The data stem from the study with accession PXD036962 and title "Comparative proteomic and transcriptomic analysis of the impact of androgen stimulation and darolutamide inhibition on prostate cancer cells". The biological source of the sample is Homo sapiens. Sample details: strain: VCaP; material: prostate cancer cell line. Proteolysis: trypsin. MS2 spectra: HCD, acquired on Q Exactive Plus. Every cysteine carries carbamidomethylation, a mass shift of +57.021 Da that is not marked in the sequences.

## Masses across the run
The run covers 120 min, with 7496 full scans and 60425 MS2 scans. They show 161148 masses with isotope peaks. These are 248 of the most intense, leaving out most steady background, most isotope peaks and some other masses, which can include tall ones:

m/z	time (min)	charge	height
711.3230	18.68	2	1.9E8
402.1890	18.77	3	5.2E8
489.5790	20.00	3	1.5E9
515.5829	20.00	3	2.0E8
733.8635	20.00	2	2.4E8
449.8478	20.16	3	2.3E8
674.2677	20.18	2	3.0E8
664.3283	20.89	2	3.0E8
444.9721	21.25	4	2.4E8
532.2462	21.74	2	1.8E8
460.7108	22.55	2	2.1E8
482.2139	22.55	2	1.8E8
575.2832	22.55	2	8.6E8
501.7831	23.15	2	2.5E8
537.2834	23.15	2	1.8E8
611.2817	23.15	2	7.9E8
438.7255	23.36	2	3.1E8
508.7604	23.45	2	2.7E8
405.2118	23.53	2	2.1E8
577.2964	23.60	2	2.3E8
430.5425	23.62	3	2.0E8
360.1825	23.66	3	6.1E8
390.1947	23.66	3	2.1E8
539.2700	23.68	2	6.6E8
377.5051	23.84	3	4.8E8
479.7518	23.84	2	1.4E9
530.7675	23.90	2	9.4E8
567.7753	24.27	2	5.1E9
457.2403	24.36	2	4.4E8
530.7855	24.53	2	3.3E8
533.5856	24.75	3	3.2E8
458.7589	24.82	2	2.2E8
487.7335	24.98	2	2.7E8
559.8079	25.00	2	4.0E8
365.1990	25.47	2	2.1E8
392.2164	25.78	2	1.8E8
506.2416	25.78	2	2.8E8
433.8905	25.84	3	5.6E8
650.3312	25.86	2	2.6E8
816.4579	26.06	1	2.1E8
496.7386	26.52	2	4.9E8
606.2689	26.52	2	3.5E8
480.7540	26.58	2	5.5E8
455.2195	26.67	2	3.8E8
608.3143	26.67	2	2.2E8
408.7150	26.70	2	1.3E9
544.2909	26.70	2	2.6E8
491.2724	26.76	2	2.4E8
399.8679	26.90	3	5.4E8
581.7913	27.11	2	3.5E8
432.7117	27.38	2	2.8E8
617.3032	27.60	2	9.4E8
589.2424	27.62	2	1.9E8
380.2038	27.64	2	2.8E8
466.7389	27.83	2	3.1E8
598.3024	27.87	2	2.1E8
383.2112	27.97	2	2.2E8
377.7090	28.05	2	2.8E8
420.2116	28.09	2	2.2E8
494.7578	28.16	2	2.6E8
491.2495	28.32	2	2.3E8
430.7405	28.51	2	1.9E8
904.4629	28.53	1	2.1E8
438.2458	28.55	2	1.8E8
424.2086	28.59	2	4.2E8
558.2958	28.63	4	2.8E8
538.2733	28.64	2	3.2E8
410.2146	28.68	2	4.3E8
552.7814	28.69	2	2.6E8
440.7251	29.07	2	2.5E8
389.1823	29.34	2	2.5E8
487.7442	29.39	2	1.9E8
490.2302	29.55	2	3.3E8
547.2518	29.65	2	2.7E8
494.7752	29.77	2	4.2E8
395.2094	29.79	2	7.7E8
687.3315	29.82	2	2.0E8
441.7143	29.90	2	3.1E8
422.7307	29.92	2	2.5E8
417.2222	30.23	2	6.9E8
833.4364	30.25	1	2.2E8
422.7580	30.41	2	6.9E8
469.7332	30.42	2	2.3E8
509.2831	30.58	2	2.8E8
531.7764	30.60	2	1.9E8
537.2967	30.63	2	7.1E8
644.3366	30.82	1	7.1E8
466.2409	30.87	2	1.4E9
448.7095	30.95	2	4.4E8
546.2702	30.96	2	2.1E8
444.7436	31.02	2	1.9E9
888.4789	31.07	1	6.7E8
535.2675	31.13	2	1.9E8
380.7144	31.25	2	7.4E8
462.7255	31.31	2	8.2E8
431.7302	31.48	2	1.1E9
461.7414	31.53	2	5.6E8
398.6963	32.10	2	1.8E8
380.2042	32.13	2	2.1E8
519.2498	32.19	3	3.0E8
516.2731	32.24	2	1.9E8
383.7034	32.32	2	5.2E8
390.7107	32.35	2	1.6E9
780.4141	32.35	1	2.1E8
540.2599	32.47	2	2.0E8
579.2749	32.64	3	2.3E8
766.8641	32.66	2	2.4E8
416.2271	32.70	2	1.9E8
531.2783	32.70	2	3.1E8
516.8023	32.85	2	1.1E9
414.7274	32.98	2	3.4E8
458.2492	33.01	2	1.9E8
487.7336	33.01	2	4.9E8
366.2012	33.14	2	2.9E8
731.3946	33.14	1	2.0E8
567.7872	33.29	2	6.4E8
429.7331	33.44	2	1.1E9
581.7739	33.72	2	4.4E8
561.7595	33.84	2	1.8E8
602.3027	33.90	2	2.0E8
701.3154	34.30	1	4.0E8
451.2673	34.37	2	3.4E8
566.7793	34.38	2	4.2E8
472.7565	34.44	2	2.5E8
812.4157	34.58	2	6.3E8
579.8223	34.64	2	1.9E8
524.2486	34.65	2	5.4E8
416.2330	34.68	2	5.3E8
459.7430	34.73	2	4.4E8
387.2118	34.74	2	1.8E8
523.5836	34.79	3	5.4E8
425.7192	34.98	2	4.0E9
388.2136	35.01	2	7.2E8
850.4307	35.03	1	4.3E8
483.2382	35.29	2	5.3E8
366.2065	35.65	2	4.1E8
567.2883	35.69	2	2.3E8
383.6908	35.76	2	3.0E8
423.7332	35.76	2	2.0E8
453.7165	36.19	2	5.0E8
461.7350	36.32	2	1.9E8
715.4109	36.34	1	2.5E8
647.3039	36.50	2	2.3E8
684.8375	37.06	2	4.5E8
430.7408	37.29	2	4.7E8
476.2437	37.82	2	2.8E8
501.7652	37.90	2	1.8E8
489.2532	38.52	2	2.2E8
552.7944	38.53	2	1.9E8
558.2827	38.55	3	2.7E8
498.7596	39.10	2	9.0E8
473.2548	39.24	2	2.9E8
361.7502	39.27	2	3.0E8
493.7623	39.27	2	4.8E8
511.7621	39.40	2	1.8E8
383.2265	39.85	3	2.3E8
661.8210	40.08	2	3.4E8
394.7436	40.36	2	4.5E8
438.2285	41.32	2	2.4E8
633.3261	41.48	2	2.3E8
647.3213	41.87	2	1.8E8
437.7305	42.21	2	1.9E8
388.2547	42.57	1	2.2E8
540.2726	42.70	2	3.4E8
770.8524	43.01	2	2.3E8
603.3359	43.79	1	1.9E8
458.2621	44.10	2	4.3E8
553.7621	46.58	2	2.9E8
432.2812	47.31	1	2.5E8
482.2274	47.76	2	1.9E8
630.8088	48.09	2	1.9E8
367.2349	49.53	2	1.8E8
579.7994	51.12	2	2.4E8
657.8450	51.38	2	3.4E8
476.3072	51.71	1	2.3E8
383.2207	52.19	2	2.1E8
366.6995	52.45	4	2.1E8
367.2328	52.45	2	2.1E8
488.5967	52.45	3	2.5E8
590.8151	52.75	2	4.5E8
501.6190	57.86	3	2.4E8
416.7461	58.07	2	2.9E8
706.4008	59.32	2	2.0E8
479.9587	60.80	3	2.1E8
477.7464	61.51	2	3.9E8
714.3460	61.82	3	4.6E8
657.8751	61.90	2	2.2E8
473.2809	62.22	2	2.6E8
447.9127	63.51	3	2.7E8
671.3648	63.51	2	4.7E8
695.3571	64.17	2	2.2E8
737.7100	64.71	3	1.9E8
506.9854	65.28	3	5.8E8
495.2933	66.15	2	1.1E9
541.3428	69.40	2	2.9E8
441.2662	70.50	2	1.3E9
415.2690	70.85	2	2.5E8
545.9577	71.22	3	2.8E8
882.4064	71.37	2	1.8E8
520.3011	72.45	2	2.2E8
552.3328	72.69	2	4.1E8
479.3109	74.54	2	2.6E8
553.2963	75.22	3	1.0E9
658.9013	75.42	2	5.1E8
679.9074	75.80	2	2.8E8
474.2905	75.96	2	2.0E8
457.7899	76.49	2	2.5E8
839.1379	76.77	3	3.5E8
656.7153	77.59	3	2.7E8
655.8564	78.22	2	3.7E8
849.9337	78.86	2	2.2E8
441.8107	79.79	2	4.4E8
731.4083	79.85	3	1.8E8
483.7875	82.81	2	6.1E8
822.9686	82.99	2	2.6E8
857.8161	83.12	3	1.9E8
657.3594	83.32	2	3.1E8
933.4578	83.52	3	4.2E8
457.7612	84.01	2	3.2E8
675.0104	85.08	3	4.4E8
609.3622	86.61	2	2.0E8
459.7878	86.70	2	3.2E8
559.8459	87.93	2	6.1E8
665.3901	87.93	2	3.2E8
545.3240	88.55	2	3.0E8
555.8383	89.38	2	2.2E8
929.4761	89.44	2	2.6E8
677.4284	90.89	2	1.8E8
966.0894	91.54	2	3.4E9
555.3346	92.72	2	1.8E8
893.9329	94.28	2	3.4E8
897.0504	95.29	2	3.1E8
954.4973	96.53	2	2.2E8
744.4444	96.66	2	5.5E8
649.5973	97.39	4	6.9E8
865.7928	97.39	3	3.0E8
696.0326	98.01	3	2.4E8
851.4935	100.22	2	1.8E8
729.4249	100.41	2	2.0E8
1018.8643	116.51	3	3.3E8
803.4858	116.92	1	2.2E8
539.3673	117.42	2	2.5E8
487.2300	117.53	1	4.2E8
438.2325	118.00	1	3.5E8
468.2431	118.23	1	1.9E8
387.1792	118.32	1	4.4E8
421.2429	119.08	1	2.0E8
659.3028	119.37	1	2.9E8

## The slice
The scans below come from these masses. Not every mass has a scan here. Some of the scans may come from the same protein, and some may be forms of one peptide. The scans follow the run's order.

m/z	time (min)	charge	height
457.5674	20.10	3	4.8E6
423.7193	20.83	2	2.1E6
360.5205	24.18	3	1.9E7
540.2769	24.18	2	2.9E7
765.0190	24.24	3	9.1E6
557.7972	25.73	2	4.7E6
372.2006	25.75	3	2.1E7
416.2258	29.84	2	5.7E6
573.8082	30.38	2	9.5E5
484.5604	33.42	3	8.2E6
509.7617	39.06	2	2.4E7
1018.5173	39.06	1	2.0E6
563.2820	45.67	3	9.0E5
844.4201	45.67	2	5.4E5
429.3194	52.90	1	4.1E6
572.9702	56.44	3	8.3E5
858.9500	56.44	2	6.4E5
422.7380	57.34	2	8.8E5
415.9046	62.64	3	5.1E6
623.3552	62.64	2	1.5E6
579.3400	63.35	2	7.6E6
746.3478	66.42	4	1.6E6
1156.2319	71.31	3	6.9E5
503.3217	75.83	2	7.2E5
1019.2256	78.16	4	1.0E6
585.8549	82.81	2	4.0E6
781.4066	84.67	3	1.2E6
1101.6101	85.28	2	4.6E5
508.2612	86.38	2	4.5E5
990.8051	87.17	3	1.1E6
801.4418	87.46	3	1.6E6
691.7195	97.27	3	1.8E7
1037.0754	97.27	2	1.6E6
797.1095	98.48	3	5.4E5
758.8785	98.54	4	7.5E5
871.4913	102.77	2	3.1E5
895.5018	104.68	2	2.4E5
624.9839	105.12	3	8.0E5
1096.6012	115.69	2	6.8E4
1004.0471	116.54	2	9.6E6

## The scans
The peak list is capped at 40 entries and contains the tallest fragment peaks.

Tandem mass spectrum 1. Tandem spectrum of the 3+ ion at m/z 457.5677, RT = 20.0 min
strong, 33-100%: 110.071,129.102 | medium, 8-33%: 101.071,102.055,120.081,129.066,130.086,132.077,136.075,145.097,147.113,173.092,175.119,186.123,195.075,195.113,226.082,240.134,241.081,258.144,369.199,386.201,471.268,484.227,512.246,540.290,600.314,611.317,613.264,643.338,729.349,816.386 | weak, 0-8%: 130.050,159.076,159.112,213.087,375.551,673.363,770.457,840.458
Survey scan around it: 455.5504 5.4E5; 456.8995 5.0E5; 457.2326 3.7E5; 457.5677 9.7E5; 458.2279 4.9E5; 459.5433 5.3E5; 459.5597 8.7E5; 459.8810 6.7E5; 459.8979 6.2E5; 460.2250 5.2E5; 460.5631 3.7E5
Identified fragments: no assignments
Best hit: none found

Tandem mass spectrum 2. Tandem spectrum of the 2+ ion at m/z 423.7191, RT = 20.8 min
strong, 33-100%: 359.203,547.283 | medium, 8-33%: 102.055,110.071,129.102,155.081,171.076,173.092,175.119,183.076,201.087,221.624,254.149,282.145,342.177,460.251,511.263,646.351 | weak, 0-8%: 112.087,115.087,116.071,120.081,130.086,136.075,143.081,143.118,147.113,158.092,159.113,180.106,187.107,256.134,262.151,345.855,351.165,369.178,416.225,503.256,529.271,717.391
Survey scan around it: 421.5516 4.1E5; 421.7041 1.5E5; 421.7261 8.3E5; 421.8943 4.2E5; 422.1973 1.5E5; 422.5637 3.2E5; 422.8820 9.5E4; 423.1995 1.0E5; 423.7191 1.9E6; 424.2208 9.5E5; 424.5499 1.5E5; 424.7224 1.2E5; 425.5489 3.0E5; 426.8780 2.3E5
Identified fragments:
102.055,a_1
112.087,imm(R-NH3)
158.092,y_1-NH3
159.113,internal VS-CO
173.092,a_2
175.119,y_1
183.076,b_2-H2O
187.107,internal VS
201.087,b_2
221.624,y_4-H2O²⁺
262.151,y_2
282.145,b_3-H2O
342.177,y_3-NH3
359.203,y_3
369.178,b_4-H2O
460.251,y_4
529.271,y_5-H2O
547.283,y_5
646.351,y_6
717.391,y_7
Best hit: EAVSTPSR (confidence 0.99)
Source protein: Coiled-coil domain-containing protein 50 (CCDC50, Q8IVM0)

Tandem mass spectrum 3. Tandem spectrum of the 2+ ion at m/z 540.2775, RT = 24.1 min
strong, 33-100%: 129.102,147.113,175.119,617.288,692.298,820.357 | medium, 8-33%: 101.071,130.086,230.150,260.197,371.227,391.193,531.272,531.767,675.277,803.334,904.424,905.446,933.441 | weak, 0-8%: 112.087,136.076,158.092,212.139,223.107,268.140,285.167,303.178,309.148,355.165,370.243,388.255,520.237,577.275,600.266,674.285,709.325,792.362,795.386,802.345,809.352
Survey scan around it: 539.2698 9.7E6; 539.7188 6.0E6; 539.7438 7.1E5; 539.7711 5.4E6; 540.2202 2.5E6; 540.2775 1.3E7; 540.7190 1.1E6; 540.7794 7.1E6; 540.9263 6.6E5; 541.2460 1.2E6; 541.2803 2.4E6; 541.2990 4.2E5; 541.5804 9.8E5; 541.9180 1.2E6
Identified fragments:
101.071,a_1
112.087,imm(R-NH3)
129.102,y_1-H2O
130.086,y_1-NH3
136.076,imm(Y)
147.113,y_1
260.197,y_2
268.140,b_2-NH3
285.167,b_2
370.243,y_3-H2O
371.227,y_3-NH3
388.255,y_3
531.272,prec-H2O²⁺
531.767,prec-NH3²⁺
577.275,b_4
674.285,b_5-H2O
675.277,b_5-NH3
692.298,b_5
792.362,a_6
795.386,y_6
802.345,b_6-H2O
803.334,b_6-NH3
820.357,b_6
905.446,a_7
933.441,b_7
Best hit: QRYEDQLK (confidence 0.99)
Source protein: ATPase family AAA domain-containing protein 3A (ATAD3A, Q9NVI7) (or a close relative)

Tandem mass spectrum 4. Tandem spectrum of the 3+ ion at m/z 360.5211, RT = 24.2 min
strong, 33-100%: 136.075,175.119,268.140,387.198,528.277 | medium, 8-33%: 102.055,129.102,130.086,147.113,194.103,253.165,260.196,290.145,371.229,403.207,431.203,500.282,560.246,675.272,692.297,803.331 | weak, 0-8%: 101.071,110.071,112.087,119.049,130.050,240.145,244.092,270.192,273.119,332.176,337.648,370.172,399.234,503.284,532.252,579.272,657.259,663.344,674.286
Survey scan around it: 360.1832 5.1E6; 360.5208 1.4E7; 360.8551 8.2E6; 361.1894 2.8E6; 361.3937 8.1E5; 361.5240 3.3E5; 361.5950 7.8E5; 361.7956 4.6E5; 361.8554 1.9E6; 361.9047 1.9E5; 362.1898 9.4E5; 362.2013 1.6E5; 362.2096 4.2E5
Same neutral mass as scan 3, in a different charge state and at about the same time. Recurring here: that scan's b_5, y_1 and y_2.
Identified fragments:
101.071,a_1
102.055,imm(E)
112.087,imm(R-NH3)
129.102,y_1-H2O
130.086,y_1-NH3
136.075,imm(Y)
147.113,y_1
244.092,internal DQ
260.196,y_2
268.140,b_2-NH3
337.648,b_5-H2O²⁺
371.229,y_3-NH3
431.203,b_3-NH3
503.284,y_4
560.246,b_4-NH3
674.286,b_5-H2O
675.272,b_5-NH3
692.297,b_5
803.331,b_6-NH3
Best hit: QRYEDQLK (confidence 0.99)
Source protein: ATPase family AAA domain-containing protein 3A (ATAD3A, Q9NVI7) (or a close relative)

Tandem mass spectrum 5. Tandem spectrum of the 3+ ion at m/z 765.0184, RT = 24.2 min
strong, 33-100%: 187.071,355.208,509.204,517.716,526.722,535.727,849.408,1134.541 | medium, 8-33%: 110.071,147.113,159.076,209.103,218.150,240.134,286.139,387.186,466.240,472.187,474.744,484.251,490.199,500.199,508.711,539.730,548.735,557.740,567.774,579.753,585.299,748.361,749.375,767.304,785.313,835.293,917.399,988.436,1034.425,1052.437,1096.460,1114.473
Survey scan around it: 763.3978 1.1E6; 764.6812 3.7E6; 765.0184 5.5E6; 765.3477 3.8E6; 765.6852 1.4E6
Identified fragments: no assignments
Best hit: no reliable match

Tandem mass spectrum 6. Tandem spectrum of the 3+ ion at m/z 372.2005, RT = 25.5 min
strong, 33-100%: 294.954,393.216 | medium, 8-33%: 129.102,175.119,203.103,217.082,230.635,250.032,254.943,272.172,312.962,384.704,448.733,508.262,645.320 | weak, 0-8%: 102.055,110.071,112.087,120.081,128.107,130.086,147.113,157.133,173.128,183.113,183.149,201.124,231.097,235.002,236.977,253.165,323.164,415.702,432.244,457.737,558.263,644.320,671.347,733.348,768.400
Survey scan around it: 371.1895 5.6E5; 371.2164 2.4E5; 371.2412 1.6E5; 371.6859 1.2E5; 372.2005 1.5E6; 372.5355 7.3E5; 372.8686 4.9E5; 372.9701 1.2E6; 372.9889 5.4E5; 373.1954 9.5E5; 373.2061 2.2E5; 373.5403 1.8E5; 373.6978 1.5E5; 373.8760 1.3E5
Identified fragments:
102.055,imm(E)
112.087,imm(R-NH3)
173.128,a_2
175.119,y_1
183.113,b_2-H2O
201.124,b_2
230.635,y_3²⁺
384.704,y_6-NH3²⁺
393.216,y_6²⁺
448.733,y_7-H2O²⁺
457.737,y_7²⁺
508.262,y_8²⁺
558.263,y_4-NH3
671.347,y_5-NH3
768.400,y_6-NH3
Best hit: VTEPLDRER (confidence 0.99)
Source protein: Cadherin-1 (CDH1, P12830)

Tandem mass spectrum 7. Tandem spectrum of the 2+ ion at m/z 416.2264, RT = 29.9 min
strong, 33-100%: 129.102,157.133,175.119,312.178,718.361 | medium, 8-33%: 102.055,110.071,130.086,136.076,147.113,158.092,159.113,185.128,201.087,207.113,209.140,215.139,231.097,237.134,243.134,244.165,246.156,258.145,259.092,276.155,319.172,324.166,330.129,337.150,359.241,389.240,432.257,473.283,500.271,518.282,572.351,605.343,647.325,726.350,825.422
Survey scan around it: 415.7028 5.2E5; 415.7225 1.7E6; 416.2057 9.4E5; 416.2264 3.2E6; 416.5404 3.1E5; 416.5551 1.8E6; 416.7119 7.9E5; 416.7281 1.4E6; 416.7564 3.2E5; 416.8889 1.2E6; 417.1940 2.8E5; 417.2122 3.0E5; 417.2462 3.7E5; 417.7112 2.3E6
Identified fragments:
102.055,imm(E)
129.102,y_1-H2O
130.086,y_1-NH3
147.113,y_1
157.133,a_2
185.128,b_2
258.145,y_2-H2O
276.155,y_2
324.166,y_5²⁺
330.129,internal AEE
389.240,y_3
500.271,y_4-H2O
518.282,y_4
647.325,y_5
718.361,y_6
Best hit: LAEEIEK (confidence 0.65); alternatively LAEELEK (confidence 0.30)
The sequence fits with Ile and with Leu.
Source protein: Liprin-alpha-2 (PPFIA2, O75334) (or a close relative)

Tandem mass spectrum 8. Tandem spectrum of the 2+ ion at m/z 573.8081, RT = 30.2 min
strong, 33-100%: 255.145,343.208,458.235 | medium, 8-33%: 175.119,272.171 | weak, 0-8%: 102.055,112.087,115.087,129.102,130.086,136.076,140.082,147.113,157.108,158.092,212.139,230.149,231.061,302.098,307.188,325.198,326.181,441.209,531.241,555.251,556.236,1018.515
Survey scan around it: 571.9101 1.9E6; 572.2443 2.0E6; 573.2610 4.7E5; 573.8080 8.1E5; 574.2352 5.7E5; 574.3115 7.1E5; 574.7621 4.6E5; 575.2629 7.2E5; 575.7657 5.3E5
Identified fragments:
102.055,imm(E)
112.087,imm(R-NH3)
157.108,y_1-H2O
158.092,y_1-NH3
175.119,y_1
1018.515,y_9
Best hit: KSNVEDSIVR (confidence 0.60)
Source protein: Cullin-5 (CUL5, Q93034), if the peptide is right

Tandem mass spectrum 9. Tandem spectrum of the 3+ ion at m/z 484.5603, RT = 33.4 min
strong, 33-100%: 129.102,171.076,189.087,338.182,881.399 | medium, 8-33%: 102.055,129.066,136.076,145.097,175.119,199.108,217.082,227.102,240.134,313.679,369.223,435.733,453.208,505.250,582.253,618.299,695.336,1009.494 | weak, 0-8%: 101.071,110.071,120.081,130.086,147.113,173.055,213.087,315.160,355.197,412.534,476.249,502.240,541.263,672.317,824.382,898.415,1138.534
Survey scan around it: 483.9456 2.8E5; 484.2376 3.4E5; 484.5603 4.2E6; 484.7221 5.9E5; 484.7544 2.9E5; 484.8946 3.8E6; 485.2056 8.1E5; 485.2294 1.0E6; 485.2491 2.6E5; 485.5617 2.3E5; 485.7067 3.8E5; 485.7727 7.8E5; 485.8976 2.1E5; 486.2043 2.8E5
Identified fragments:
102.055,imm(E)
136.076,imm(Y)
175.119,y_1
189.087,a_2
199.108,internal PE-CO
213.087,internal DP
217.082,b_2
227.102,internal PE
338.182,y_2
355.197,internal PEK
412.534,y_10³⁺
453.208,y_3
505.250,y_8²⁺
541.263,internal PEKGE
582.253,y_4
618.299,y_10²⁺
695.336,y_5
824.382,y_6
881.399,y_7
1009.494,y_8
1138.534,y_9
Best hit: TDPEKGEIEDYR (confidence 0.99)
Source protein: Polyribonucleotide nucleotidyltransferase 1, mitochondrial (PNPT1, Q8TCS8)

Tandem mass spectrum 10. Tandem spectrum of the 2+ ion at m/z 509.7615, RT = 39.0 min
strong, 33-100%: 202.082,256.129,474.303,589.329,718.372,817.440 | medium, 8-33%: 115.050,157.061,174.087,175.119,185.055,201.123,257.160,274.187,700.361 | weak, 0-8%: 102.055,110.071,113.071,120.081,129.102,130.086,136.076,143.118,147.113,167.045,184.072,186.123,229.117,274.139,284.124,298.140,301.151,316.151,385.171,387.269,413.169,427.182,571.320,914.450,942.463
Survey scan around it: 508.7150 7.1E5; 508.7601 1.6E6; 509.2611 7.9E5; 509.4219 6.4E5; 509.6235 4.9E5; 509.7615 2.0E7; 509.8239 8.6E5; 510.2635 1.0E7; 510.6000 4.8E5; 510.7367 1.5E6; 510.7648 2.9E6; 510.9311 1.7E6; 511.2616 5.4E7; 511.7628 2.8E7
Identified fragments:
102.055,imm(E)
174.087,a_2
175.119,y_1
184.072,b_2-H2O
185.055,b_2-NH3
201.123,internal SI
202.082,b_2
229.117,internal VE
257.160,y_2-NH3
274.187,y_2
284.124,b_3-NH3
298.140,internal DSI-H2O
301.151,b_3
316.151,internal DSI
387.269,y_3
413.169,b_4-NH3
474.303,y_4
571.320,y_5-H2O
589.329,y_5
700.361,y_6-H2O
718.372,y_6
817.440,y_7
914.450,y_8-NH3
Best hit: SNVEDSIVR (confidence 0.99)
Source protein: Cullin-5 (CUL5, Q93034)

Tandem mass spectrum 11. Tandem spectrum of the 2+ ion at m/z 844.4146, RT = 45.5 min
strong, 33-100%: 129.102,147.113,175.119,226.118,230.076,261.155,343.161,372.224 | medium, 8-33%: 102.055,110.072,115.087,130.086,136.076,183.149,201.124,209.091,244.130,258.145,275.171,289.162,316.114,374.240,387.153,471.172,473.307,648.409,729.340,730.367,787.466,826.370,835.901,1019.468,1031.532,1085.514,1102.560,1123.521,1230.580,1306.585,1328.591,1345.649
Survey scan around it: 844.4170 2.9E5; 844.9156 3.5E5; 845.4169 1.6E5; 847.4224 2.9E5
Identified fragments:
102.055,imm(E)
129.102,y_1-H2O
130.086,y_1-NH3
147.113,y_1
230.076,b_2
244.130,y_2-NH3
261.155,y_2
316.114,internal AED
343.161,b_3
374.240,y_3
473.307,y_4
787.466,y_7
835.901,prec-NH3²⁺
1031.532,y_9
1345.649,y_12
Best hit: NDLDQAEDKADVLNK (confidence 0.99)
Source protein: Rab GTPase-activating protein 1-like, isoform 10 (RABGAP1L, B7ZAP0)

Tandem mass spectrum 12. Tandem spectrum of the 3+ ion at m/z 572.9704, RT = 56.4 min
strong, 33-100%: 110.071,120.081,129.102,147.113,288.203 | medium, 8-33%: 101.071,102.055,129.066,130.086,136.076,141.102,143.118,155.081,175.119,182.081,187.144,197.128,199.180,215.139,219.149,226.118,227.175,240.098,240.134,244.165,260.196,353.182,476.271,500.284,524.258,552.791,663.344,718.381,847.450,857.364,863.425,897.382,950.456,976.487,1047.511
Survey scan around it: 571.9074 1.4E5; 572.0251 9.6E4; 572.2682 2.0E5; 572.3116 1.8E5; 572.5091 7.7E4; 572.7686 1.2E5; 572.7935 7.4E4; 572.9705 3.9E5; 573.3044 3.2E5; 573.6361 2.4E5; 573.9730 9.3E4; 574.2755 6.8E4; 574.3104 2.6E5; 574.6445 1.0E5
Identified fragments:
101.071,imm(Q)
102.055,a_1
129.102,y_1-H2O
130.086,y_1-NH3
147.113,y_1
240.098,b_2-H2O
260.196,y_2
353.182,b_3-H2O
476.271,y_4
552.791,y_9²⁺
976.487,y_8
Best hit: EQLLEKEEEISELK (confidence 0.90)
Source protein: Liprin-alpha-2 (PPFIA2, O75334)

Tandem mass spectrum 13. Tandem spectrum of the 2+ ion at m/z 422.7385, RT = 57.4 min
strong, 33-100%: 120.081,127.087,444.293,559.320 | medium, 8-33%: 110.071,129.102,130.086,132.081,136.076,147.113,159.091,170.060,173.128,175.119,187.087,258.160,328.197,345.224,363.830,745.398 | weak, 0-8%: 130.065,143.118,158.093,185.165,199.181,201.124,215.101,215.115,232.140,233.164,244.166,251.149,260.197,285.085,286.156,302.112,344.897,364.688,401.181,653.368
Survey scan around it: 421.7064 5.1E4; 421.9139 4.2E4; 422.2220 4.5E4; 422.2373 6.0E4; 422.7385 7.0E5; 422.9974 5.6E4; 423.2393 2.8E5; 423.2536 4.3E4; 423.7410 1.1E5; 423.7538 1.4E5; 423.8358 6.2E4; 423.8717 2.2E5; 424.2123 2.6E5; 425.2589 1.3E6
Identified fragments:
158.093,y_1-NH3
159.091,imm(W)
175.119,y_1
215.101,internal DV
215.115,y_2-NH3
232.140,y_2
258.160,a_2
286.156,b_2
302.112,internal WD
328.197,y_3-NH3
345.224,y_3
364.688,y_6-NH3²⁺
401.181,b_3
444.293,y_4
559.320,y_5
745.398,y_6
Best hit: VWDVIGR (confidence 0.99)
Source protein: Copper chaperone for superoxide dismutase (CCS, O14618)

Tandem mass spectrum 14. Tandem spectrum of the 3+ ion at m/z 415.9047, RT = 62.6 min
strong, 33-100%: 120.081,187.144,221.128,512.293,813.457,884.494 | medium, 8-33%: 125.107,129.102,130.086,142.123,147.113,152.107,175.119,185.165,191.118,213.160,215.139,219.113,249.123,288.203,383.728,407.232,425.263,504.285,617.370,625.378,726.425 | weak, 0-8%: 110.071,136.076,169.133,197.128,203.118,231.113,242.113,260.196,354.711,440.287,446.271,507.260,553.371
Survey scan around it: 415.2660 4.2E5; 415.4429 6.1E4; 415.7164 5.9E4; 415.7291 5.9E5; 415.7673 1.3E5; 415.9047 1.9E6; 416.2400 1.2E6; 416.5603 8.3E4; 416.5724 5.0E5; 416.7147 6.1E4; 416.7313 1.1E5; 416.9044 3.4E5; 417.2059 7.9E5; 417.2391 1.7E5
Identified fragments:
110.071,imm(H)
120.081,imm(F)
175.119,y_1
187.144,a_2
191.118,internal FA-CO
197.128,b_2-H2O
215.139,b_2
219.113,internal FA
221.128,internal TF-CO
231.113,internal TF-H2O
249.123,internal TF
288.203,y_2
354.711,y_6-H2O²⁺
407.232,y_7²⁺
425.263,y_3
512.293,y_4
625.378,y_5
726.425,y_6
813.457,y_7
884.494,y_8
Best hit: LTFASTLSHLR (confidence 0.99)
Source protein: DNA-directed RNA polymerase II subunit RPB2 (POLR2B, P30876)

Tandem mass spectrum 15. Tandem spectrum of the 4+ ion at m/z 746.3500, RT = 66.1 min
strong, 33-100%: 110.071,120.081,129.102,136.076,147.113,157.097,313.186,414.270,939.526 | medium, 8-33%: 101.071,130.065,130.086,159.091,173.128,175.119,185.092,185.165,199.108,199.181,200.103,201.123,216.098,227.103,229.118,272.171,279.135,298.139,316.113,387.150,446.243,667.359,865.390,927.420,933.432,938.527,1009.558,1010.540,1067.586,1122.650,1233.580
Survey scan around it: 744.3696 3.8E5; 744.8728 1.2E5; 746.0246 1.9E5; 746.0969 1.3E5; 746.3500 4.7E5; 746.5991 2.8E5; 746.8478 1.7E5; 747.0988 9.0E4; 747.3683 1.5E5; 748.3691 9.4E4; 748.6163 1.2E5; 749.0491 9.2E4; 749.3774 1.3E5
Identified fragments: no assignments
Best hit: unassigned

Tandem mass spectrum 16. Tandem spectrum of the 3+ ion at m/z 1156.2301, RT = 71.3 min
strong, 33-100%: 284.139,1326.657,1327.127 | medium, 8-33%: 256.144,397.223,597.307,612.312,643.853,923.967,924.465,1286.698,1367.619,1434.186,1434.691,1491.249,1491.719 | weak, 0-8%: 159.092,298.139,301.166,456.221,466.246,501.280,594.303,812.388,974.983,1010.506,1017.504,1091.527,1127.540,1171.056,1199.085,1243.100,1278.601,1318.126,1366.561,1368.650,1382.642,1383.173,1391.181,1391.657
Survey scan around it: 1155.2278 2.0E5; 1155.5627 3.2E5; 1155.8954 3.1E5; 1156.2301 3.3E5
Identified fragments: no assignments
Best hit: not identified

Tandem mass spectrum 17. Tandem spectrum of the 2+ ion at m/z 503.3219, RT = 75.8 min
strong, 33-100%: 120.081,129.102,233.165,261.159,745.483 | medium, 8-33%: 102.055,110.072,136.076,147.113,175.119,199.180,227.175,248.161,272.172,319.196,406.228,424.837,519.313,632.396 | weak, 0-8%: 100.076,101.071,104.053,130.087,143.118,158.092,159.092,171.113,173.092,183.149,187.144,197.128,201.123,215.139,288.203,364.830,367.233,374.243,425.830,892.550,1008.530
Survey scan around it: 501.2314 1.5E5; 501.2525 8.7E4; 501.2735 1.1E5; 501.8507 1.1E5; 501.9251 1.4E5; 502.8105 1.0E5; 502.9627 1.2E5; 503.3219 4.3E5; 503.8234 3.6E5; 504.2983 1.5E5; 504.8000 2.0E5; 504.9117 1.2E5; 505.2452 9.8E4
Identified fragments:
120.081,imm(F)
129.102,y_1-H2O
130.087,y_1-NH3
147.113,y_1
173.092,internal AT
199.180,internal LI-CO
201.123,internal IS
227.175,internal LI
233.165,a_2
248.161,y_2
261.159,b_2
319.196,y_3
374.243,b_3
406.228,y_4
519.313,y_5
632.396,y_6
745.483,y_7
892.550,y_8
Best hit: LFLIISATK (confidence 0.99)
Source protein: AP-5 complex subunit zeta-1 (AP5Z1, O43299)

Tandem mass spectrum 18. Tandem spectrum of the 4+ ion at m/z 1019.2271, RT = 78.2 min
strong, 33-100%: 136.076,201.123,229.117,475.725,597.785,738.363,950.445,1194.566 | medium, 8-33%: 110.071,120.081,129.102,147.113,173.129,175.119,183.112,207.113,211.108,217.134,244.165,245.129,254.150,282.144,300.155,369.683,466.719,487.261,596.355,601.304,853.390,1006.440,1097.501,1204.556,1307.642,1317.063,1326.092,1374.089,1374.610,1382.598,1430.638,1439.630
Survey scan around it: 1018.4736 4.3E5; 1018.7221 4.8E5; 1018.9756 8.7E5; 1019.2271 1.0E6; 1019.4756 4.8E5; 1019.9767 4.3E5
Identified fragments:
110.071,imm(H)
120.081,imm(F)
136.076,imm(Y)
173.129,internal SI-CO
175.119,y_1
183.112,internal SI-H2O
201.123,internal SI
217.134,internal PF-CO
245.129,internal PF
369.683,y_6²⁺
466.719,y_8-H2O²⁺
475.725,y_8²⁺
487.261,y_4
597.785,y_10²⁺
601.304,y_5
738.363,y_6
853.390,y_7
950.445,y_8
1097.501,y_9
1194.566,y_10
1307.642,y_11
Best hit: VAYCSTYTHCEIHPSM[Oxidation]ILGVCASIIPFPDHNQSPR (confidence 0.90)
Source protein: DNA-directed RNA polymerase II subunit RPB2 (POLR2B, P30876)

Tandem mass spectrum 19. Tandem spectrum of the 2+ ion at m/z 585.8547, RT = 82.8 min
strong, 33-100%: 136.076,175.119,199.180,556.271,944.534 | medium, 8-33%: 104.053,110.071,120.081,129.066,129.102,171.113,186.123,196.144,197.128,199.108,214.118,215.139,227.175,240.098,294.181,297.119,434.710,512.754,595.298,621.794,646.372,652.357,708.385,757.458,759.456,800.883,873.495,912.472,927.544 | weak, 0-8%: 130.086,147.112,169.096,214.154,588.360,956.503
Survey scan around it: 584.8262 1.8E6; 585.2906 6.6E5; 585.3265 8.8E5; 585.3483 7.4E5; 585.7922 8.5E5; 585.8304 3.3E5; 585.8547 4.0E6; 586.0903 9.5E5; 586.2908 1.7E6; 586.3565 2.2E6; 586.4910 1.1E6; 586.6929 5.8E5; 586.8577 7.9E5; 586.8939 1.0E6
Identified fragments:
104.053,imm(M)
175.119,y_1
199.180,a_2
227.175,b_2
646.372,y_5
759.456,y_6
873.495,y_7
944.534,y_8
Best hit: LIANLNMLLR (confidence 0.99)
Source protein: Symplekin (SYMPK, Q92797)

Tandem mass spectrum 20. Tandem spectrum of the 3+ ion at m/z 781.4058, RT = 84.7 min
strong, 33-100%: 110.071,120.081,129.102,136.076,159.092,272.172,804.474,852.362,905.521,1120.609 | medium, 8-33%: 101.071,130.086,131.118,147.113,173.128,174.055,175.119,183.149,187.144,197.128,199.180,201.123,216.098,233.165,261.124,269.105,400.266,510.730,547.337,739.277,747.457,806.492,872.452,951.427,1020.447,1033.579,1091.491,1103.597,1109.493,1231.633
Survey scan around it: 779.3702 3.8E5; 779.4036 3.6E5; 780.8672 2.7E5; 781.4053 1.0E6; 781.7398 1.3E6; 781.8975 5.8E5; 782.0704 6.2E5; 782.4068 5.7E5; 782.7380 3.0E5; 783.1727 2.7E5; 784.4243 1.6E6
Identified fragments:
101.071,imm(Q)
110.071,imm(H)
120.081,imm(F)
159.092,imm(W)
173.128,internal LS-CO
175.119,y_1
201.123,internal LS
216.098,internal SQ
272.172,y_2
400.266,y_3
510.730,b_10-H2O²⁺
547.337,y_4
739.277,b_7
747.457,y_6
804.474,y_7
852.362,b_8
905.521,y_8
951.427,b_9
1020.447,b_10-H2O
1033.579,y_9
1091.491,b_11-H2O
1109.493,b_11
1120.609,y_10
Best hit: N[Deamidated]DWHGGAIVSALSQTGSLFKPR (confidence 0.95)
Source protein: Small ribosomal subunit protein mS29 (DAP3, P51398)

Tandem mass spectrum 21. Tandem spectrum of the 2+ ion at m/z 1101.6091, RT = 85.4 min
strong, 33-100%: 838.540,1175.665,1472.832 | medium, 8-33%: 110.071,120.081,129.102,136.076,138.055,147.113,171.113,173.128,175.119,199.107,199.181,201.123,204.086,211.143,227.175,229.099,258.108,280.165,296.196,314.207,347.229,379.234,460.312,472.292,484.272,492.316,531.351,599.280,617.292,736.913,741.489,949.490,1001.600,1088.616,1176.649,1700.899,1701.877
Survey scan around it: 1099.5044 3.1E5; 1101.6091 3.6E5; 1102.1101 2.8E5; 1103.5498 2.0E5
Identified fragments:
129.102,y_1-H2O
136.076,imm(Y)
147.113,y_1
171.113,internal PT-CO
173.128,internal LS-CO
199.107,internal PT
199.181,a_2
201.123,internal LS
211.143,internal PL
227.175,b_2
229.099,internal PM
296.196,b_3-H2O
314.207,b_3
347.229,y_3
379.234,internal PPLA
460.312,y_4
484.272,b_5-H2O
492.316,internal PPLAI
531.351,y_5
736.913,y_14²⁺
741.489,y_7
838.540,y_8
1001.600,y_9
1175.665,y_11
1472.832,y_14
Best hit: LLSTSPMPTVSSYPPLAISLK (confidence 0.99)
Source protein: Homeobox protein cut-like 1 (CUX1, P39880)

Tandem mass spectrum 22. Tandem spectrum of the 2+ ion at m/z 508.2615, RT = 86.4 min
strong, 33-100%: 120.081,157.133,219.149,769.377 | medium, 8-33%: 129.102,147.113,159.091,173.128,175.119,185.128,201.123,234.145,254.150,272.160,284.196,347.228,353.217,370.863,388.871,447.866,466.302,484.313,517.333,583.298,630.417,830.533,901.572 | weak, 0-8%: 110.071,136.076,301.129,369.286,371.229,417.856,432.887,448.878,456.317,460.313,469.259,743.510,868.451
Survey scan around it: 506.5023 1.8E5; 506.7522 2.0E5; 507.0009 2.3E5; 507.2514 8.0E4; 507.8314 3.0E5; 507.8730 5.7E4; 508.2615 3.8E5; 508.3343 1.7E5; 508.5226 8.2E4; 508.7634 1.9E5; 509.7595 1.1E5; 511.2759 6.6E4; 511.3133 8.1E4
Identified fragments:
120.081,imm(F)
159.091,imm(W)
175.119,y_1
219.149,a_2
469.259,y_3
583.298,y_4
769.377,y_5
868.451,y_6
Best hit: FVWNFFR (confidence 0.99)
Source protein: Solute carrier family 53 member 1 (XPR1, Q9UBH6)
Probably co-isolated: IASLLGLLSK, 2+, precursor 507.83. Ions: y_1 147.113, b_2 185.128, y_2 234.145, b_3 272.160, y_3 347.228, y_4 460.313, y_5 517.333, y_6 630.417, y_8 830.533, y_9 901.572

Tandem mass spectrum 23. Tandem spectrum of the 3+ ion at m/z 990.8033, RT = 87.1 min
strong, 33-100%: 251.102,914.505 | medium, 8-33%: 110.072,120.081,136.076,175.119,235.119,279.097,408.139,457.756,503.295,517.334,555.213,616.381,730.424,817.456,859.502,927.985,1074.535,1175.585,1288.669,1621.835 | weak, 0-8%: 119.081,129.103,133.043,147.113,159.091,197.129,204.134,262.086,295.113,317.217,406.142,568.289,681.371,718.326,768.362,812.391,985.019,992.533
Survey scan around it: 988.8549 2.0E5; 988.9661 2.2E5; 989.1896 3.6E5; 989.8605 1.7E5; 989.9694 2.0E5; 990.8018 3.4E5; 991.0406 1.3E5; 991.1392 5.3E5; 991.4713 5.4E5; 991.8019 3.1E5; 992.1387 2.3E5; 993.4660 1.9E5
Identified fragments:
110.072,imm(H)
120.081,imm(F)
133.043,imm(C(cam))
136.076,imm(Y)
159.091,imm(W)
175.119,y_1
235.119,internal PH
251.102,a_2
262.086,internal TC
279.097,b_2
295.113,internal FM[Oxidation]
408.139,b_3
457.756,y_9²⁺
503.295,y_5
555.213,b_4
568.289,internal PHLGY
616.381,y_6
681.371,internal PHLGYI
730.424,y_7
817.456,y_8
914.505,y_9
927.985,y_17-NH3²⁺
985.019,y_18²⁺
1074.535,y_10
1175.585,y_11
1288.669,y_12
1621.835,y_15
Best hit: DYEFM[Oxidation]WNPHLGYILTCPSNLGTGLR (confidence 0.99)
Source protein: Creatine kinase B-type (CKB, P12277)

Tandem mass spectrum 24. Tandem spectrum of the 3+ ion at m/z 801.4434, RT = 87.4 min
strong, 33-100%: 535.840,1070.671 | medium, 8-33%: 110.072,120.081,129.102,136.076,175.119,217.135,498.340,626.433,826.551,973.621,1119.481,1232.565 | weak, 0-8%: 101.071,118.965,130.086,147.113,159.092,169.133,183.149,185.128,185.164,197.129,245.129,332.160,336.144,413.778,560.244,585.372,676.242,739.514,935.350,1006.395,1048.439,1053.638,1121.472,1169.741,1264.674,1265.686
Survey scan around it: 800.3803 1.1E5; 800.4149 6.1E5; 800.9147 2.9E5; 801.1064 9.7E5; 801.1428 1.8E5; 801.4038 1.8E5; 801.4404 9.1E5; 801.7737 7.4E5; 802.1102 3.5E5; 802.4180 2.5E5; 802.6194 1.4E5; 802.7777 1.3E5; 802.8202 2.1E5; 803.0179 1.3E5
Identified fragments:
120.081,imm(F)
169.133,internal VP-CO
175.119,y_1
185.128,internal AL
197.129,internal VP
217.135,internal PF-CO
245.129,internal PF
332.160,internal PFS
413.778,y_7²⁺
498.340,y_4
535.840,y_9²⁺
585.372,y_10²⁺
626.433,y_5
739.514,y_6
826.551,y_7
973.621,y_8
1053.638,y_9-NH3
1070.671,y_9
1169.741,y_10
Best hit: CIKDCTSALALVPFSIKPLLR (confidence 0.90)
Source protein: Mitochondrial import receptor subunit TOM34 (TOMM34, Q15785)

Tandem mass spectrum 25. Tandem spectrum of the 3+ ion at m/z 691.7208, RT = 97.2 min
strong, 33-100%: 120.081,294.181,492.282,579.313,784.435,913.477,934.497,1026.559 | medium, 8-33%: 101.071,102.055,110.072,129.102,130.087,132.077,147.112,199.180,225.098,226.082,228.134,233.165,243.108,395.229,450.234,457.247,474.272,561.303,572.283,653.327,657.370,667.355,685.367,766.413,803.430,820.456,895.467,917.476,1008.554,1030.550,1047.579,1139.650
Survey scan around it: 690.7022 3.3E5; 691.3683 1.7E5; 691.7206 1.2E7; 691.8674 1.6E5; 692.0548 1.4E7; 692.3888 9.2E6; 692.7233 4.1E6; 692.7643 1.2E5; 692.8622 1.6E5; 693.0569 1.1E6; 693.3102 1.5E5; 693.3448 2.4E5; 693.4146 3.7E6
Identified fragments:
101.071,imm(Q)
102.055,imm(E)
110.072,imm(H)
120.081,imm(F)
129.102,y_1-H2O
130.087,y_1-NH3
147.112,y_1
225.098,internal SH
228.134,internal LN
233.165,a_2
243.108,internal NQ
294.181,y_2
395.229,y_3
457.247,b_8²⁺
474.272,y_4-H2O
492.282,y_4
561.303,y_5-H2O
572.283,b_5
579.313,y_5
657.370,a_6
667.355,b_6-H2O
685.367,b_6
784.435,b_7
803.430,y_7-NH3
820.456,y_7
895.467,b_8-H2O
913.477,b_8
917.476,y_8-NH3
934.497,y_8
1008.554,b_9-H2O
1026.559,b_9
1030.550,y_9-NH3
1047.579,y_9
1139.650,b_10
Best hit: FLSHSLVELLNQISPTFK (confidence 0.99)
Source protein: Clustered mitochondria protein homolog (CLUH, O75153)

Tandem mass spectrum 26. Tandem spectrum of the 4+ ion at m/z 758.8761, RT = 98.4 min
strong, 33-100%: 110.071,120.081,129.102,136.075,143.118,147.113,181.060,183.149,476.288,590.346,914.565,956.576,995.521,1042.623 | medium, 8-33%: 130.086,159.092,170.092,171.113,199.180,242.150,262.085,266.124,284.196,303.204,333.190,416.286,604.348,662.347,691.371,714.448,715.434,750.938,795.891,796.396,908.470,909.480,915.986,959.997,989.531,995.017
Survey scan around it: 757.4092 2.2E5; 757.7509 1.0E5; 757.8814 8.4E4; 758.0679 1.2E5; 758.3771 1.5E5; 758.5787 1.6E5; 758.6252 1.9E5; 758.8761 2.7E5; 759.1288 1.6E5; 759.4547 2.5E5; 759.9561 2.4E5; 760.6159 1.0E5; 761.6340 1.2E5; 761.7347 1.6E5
Identified fragments:
110.071,imm(H)
120.081,imm(F)
129.102,y_1-H2O
130.086,y_1-NH3
147.113,y_1
159.092,imm(W)
262.085,b_2
333.190,y_2
662.347,y_5
796.396,y_13²⁺
908.470,y_7
909.480,y_15²⁺
959.997,y_16²⁺
995.521,y_17²⁺
Best hit: NM[Oxidation]DPLNDNIATLLHQ[Deamidated]SSDKFVSELWK (confidence 0.70); alternatively NM[Oxidation]DPLNDNIATLLHQSSDKFVSELWK picked at isotope +1 (confidence 0.05)
Deamidation and a 13C precursor both add about 1 Da.
Source protein: Myosin-9 (MYH9, P35579), if the peptide is right

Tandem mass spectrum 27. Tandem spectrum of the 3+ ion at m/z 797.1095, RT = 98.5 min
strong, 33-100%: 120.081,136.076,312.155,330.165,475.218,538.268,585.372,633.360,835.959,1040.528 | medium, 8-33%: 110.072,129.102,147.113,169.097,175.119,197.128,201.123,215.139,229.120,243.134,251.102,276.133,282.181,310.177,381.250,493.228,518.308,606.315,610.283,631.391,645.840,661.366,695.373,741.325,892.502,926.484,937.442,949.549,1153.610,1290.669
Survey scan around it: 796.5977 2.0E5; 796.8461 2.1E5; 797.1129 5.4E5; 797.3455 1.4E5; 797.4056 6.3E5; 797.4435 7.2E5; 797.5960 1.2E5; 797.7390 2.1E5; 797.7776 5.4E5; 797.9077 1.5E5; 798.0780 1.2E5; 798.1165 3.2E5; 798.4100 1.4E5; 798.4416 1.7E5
Identified fragments:
110.072,imm(H)
120.081,imm(F)
136.076,imm(Y)
169.097,internal PA
175.119,y_1
201.123,internal LS
215.139,a_2
243.134,b_2
251.102,internal SY
282.181,internal LPA
312.155,b_3-H2O
330.165,b_3
381.250,internal PAIV
475.218,b_4-H2O
493.228,b_4
518.308,internal PAIVH
606.315,b_5
631.391,internal PAIVHI
645.840,y_10²⁺
661.366,y_5
695.373,y_11²⁺
835.959,y_14²⁺
892.502,y_15²⁺
926.484,y_7
1040.528,y_8
1153.610,y_9
1290.669,y_10
Best hit: [Formyl]-TLSYLLPAIVHINHQPFLER (confidence 0.80); alternatively TLS[Formyl]YLLPAIVHINHQPFLER (confidence 0.05)
Positional isomers that this scan does not fully resolve.
Source protein: Probable ATP-dependent RNA helicase DDX5 (DDX5, P17844)

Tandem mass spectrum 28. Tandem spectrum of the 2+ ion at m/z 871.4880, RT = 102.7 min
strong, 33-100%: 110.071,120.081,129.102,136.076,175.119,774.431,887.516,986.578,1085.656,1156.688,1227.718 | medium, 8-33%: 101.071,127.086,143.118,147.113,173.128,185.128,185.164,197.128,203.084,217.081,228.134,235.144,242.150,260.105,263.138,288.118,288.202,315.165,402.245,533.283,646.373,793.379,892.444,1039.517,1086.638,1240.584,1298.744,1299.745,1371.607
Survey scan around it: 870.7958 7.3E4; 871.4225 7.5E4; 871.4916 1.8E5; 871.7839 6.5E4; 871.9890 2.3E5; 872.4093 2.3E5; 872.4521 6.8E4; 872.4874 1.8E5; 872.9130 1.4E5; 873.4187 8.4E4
Identified fragments:
101.071,imm(Q)
175.119,y_1
217.081,internal SE
228.134,b_2
242.150,internal LQ
288.118,internal SEA
288.202,y_2
315.165,b_3
402.245,y_3
533.283,y_4
646.373,y_5
774.431,y_6
887.516,y_7
986.578,y_8
1085.656,y_9
1156.688,y_10
1227.718,y_11
1298.744,y_12
1299.745,y_12+i
Best hit: LNSEAAAVVLQLMNIR (confidence 0.99)
Source protein: Insulin receptor substrate 1 (IRS1, P35568)

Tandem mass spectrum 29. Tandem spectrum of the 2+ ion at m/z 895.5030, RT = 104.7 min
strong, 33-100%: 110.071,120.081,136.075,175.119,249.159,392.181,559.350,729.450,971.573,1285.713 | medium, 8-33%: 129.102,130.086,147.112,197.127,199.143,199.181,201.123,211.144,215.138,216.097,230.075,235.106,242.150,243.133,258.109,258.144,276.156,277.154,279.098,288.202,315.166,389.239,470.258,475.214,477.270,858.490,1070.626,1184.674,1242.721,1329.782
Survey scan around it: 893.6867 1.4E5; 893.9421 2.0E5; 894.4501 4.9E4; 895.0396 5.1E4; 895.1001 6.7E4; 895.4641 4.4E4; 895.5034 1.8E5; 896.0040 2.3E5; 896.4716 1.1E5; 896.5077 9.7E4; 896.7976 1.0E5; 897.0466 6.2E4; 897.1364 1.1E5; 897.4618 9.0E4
Identified fragments:
129.102,y_1-H2O
130.086,y_1-NH3
136.075,imm(Y)
147.112,y_1
197.127,internal IT-H2O
215.138,internal IT
216.097,internal TN
243.133,internal LE
249.159,a_2
258.144,y_2-H2O
276.156,y_2
277.154,b_2
279.098,internal YD
315.166,internal TNV
389.239,y_3
392.181,b_3
559.350,y_5
729.450,y_7
858.490,y_8
971.573,y_9
1184.674,y_11
1285.713,y_12
Best hit: IYDITNVLEGIGLIEK (confidence 0.99)
Source protein: Transcription factor E2F4 (E2F4, Q16254)

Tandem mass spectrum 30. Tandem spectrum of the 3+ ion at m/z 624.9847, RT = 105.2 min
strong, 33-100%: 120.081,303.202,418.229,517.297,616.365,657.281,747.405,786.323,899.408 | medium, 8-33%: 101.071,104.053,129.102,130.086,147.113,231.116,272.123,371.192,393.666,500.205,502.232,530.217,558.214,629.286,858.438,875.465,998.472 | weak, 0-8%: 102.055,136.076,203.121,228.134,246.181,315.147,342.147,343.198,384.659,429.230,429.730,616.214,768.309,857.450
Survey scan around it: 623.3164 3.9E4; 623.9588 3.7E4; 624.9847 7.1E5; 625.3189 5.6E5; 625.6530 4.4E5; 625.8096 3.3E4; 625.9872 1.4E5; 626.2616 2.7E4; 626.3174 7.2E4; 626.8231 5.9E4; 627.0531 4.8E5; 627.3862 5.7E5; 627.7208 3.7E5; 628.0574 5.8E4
Identified fragments:
101.071,imm(Q)
102.055,imm(E)
104.053,imm(M)
120.081,imm(F)
129.102,y_1-H2O
130.086,y_1-NH3
147.113,y_1
203.121,internal MV-CO
228.134,internal VQ
231.116,internal MV
246.181,y_2
272.123,internal VDG
303.202,y_3
371.192,internal VVDG
418.229,y_4
429.230,y_8-H2O²⁺
429.730,y_8-H2O²⁺+i
517.297,y_5
530.217,a_5
558.214,b_5
616.365,y_6
629.286,a_6
657.281,b_6
747.405,y_7
768.309,b_7-H2O
786.323,b_7
857.450,y_8-H2O
858.438,y_8-NH3
875.465,y_8
899.408,b_8
998.472,b_9
Best hit: LGFSEVELVQMVVDGVK + an aluminium ion in place of three protons (+23.958 Da) (site open) (confidence 0.90)
Source protein: Creatine kinase B-type (CKB, P12277)

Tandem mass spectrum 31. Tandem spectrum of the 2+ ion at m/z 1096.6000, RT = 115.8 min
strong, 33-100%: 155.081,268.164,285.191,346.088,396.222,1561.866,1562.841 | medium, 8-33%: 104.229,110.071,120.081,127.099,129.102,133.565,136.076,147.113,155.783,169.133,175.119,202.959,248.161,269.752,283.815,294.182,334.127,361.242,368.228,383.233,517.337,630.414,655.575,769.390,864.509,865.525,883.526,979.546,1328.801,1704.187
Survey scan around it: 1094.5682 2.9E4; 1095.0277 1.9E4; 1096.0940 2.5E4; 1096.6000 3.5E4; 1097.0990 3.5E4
Identified fragments:
120.081,imm(F)
129.102,y_1-H2O
136.076,imm(Y)
147.113,y_1
248.161,y_2
268.164,internal PGL
361.242,y_3
396.222,internal PGLQ
517.337,y_5
630.414,y_6
864.509,y_8
1561.866,y_14
Best hit: SFPGLQPVMQELAYIGVLTK picked at isotope +1 (confidence 0.85)
Source protein: Zinc finger and BTB domain-containing protein 40 (ZBTB40, Q9NUA8)

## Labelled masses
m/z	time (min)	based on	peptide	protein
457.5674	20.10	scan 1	unknown	-
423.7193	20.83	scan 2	EAVSTPSR	CCDC50
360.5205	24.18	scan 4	QRYEDQLK	ATAD3A (or a close relative)
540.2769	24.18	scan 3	QRYEDQLK	ATAD3A (or a close relative)
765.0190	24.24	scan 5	unknown	-
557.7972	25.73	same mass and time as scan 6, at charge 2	VTEPLDRER	CDH1
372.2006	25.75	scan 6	VTEPLDRER	CDH1
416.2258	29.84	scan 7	LAEEIEK (I or L uncertain)	PPFIA2 (or a close relative)
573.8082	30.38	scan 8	KSNVEDSIVR (uncertain)	CUL5, if the peptide is right
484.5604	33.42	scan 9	TDPEKGEIEDYR	PNPT1
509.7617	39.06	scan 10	SNVEDSIVR	CUL5
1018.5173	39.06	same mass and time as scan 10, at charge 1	SNVEDSIVR	CUL5
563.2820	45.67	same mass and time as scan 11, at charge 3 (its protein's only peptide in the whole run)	NDLDQAEDKADVLNK	RABGAP1L (rests on one peptide)
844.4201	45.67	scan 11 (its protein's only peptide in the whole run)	NDLDQAEDKADVLNK	RABGAP1L (rests on one peptide)
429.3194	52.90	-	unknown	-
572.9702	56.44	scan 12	EQLLEKEEEISELK	PPFIA2
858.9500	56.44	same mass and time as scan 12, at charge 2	EQLLEKEEEISELK	PPFIA2
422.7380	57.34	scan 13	VWDVIGR	CCS
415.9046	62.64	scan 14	LTFASTLSHLR	POLR2B
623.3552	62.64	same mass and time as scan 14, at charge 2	LTFASTLSHLR	POLR2B
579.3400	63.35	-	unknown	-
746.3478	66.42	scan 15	unknown	-
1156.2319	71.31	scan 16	unknown	-
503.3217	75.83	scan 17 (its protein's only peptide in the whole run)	LFLIISATK	AP5Z1 (rests on one peptide)
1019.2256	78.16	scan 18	VAYCSTYTHCEIHPSM[Oxidation]ILGVCASIIPFPDHNQSPR	POLR2B
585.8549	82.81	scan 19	LIANLNMLLR	SYMPK
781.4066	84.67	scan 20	N[Deamidated]DWHGGAIVSALSQTGSLFKPR	DAP3
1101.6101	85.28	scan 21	LLSTSPMPTVSSYPPLAISLK	CUX1
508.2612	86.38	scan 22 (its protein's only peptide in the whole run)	FVWNFFR	XPR1 (rests on one peptide)
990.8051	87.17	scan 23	DYEFM[Oxidation]WNPHLGYILTCPSNLGTGLR	CKB
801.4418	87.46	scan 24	CIKDCTSALALVPFSIKPLLR	TOMM34
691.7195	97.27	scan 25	FLSHSLVELLNQISPTFK	CLUH
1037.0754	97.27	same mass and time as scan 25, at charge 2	FLSHSLVELLNQISPTFK	CLUH
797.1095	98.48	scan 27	[Formyl]-TLSYLLPAIVHINHQPFLER (site uncertain)	DDX5
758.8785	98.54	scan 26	NM[Oxidation]DPLNDNIATLLHQ[Deamidated]SSDKFVSELWK (uncertain)	MYH9, if the peptide is right
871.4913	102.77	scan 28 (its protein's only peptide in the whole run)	LNSEAAAVVLQLMNIR	IRS1 (rests on one peptide)
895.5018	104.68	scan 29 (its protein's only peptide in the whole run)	IYDITNVLEGIGLIEK	E2F4 (rests on one peptide)
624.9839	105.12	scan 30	LGFSEVELVQMVVDGVK + an aluminium ion in place of three protons (+23.958 Da) (site open)	CKB
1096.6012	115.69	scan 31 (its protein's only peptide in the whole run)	SFPGLQPVMQELAYIGVLTK picked at isotope +1	ZBTB40 (rests on one peptide)
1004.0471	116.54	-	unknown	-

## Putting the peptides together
- Scans 7 and 12: 2 peptides of Liprin-alpha-2 (PPFIA2, O75334). These scans cover residues 115-128 and 518-524 of its 1257 residues. 1 of the peptides could also come from a close relative.
- Scans 14 and 18: 2 peptides of DNA-directed RNA polymerase II subunit RPB2 (POLR2B, P30876). These scans cover residues 473-483 and 687-721 of its 1174 residues.
- Scans 23 and 30: 2 peptides of Creatine kinase B-type (CKB, P12277). These scans cover residues 268-292 and 342-358 of its 381 residues.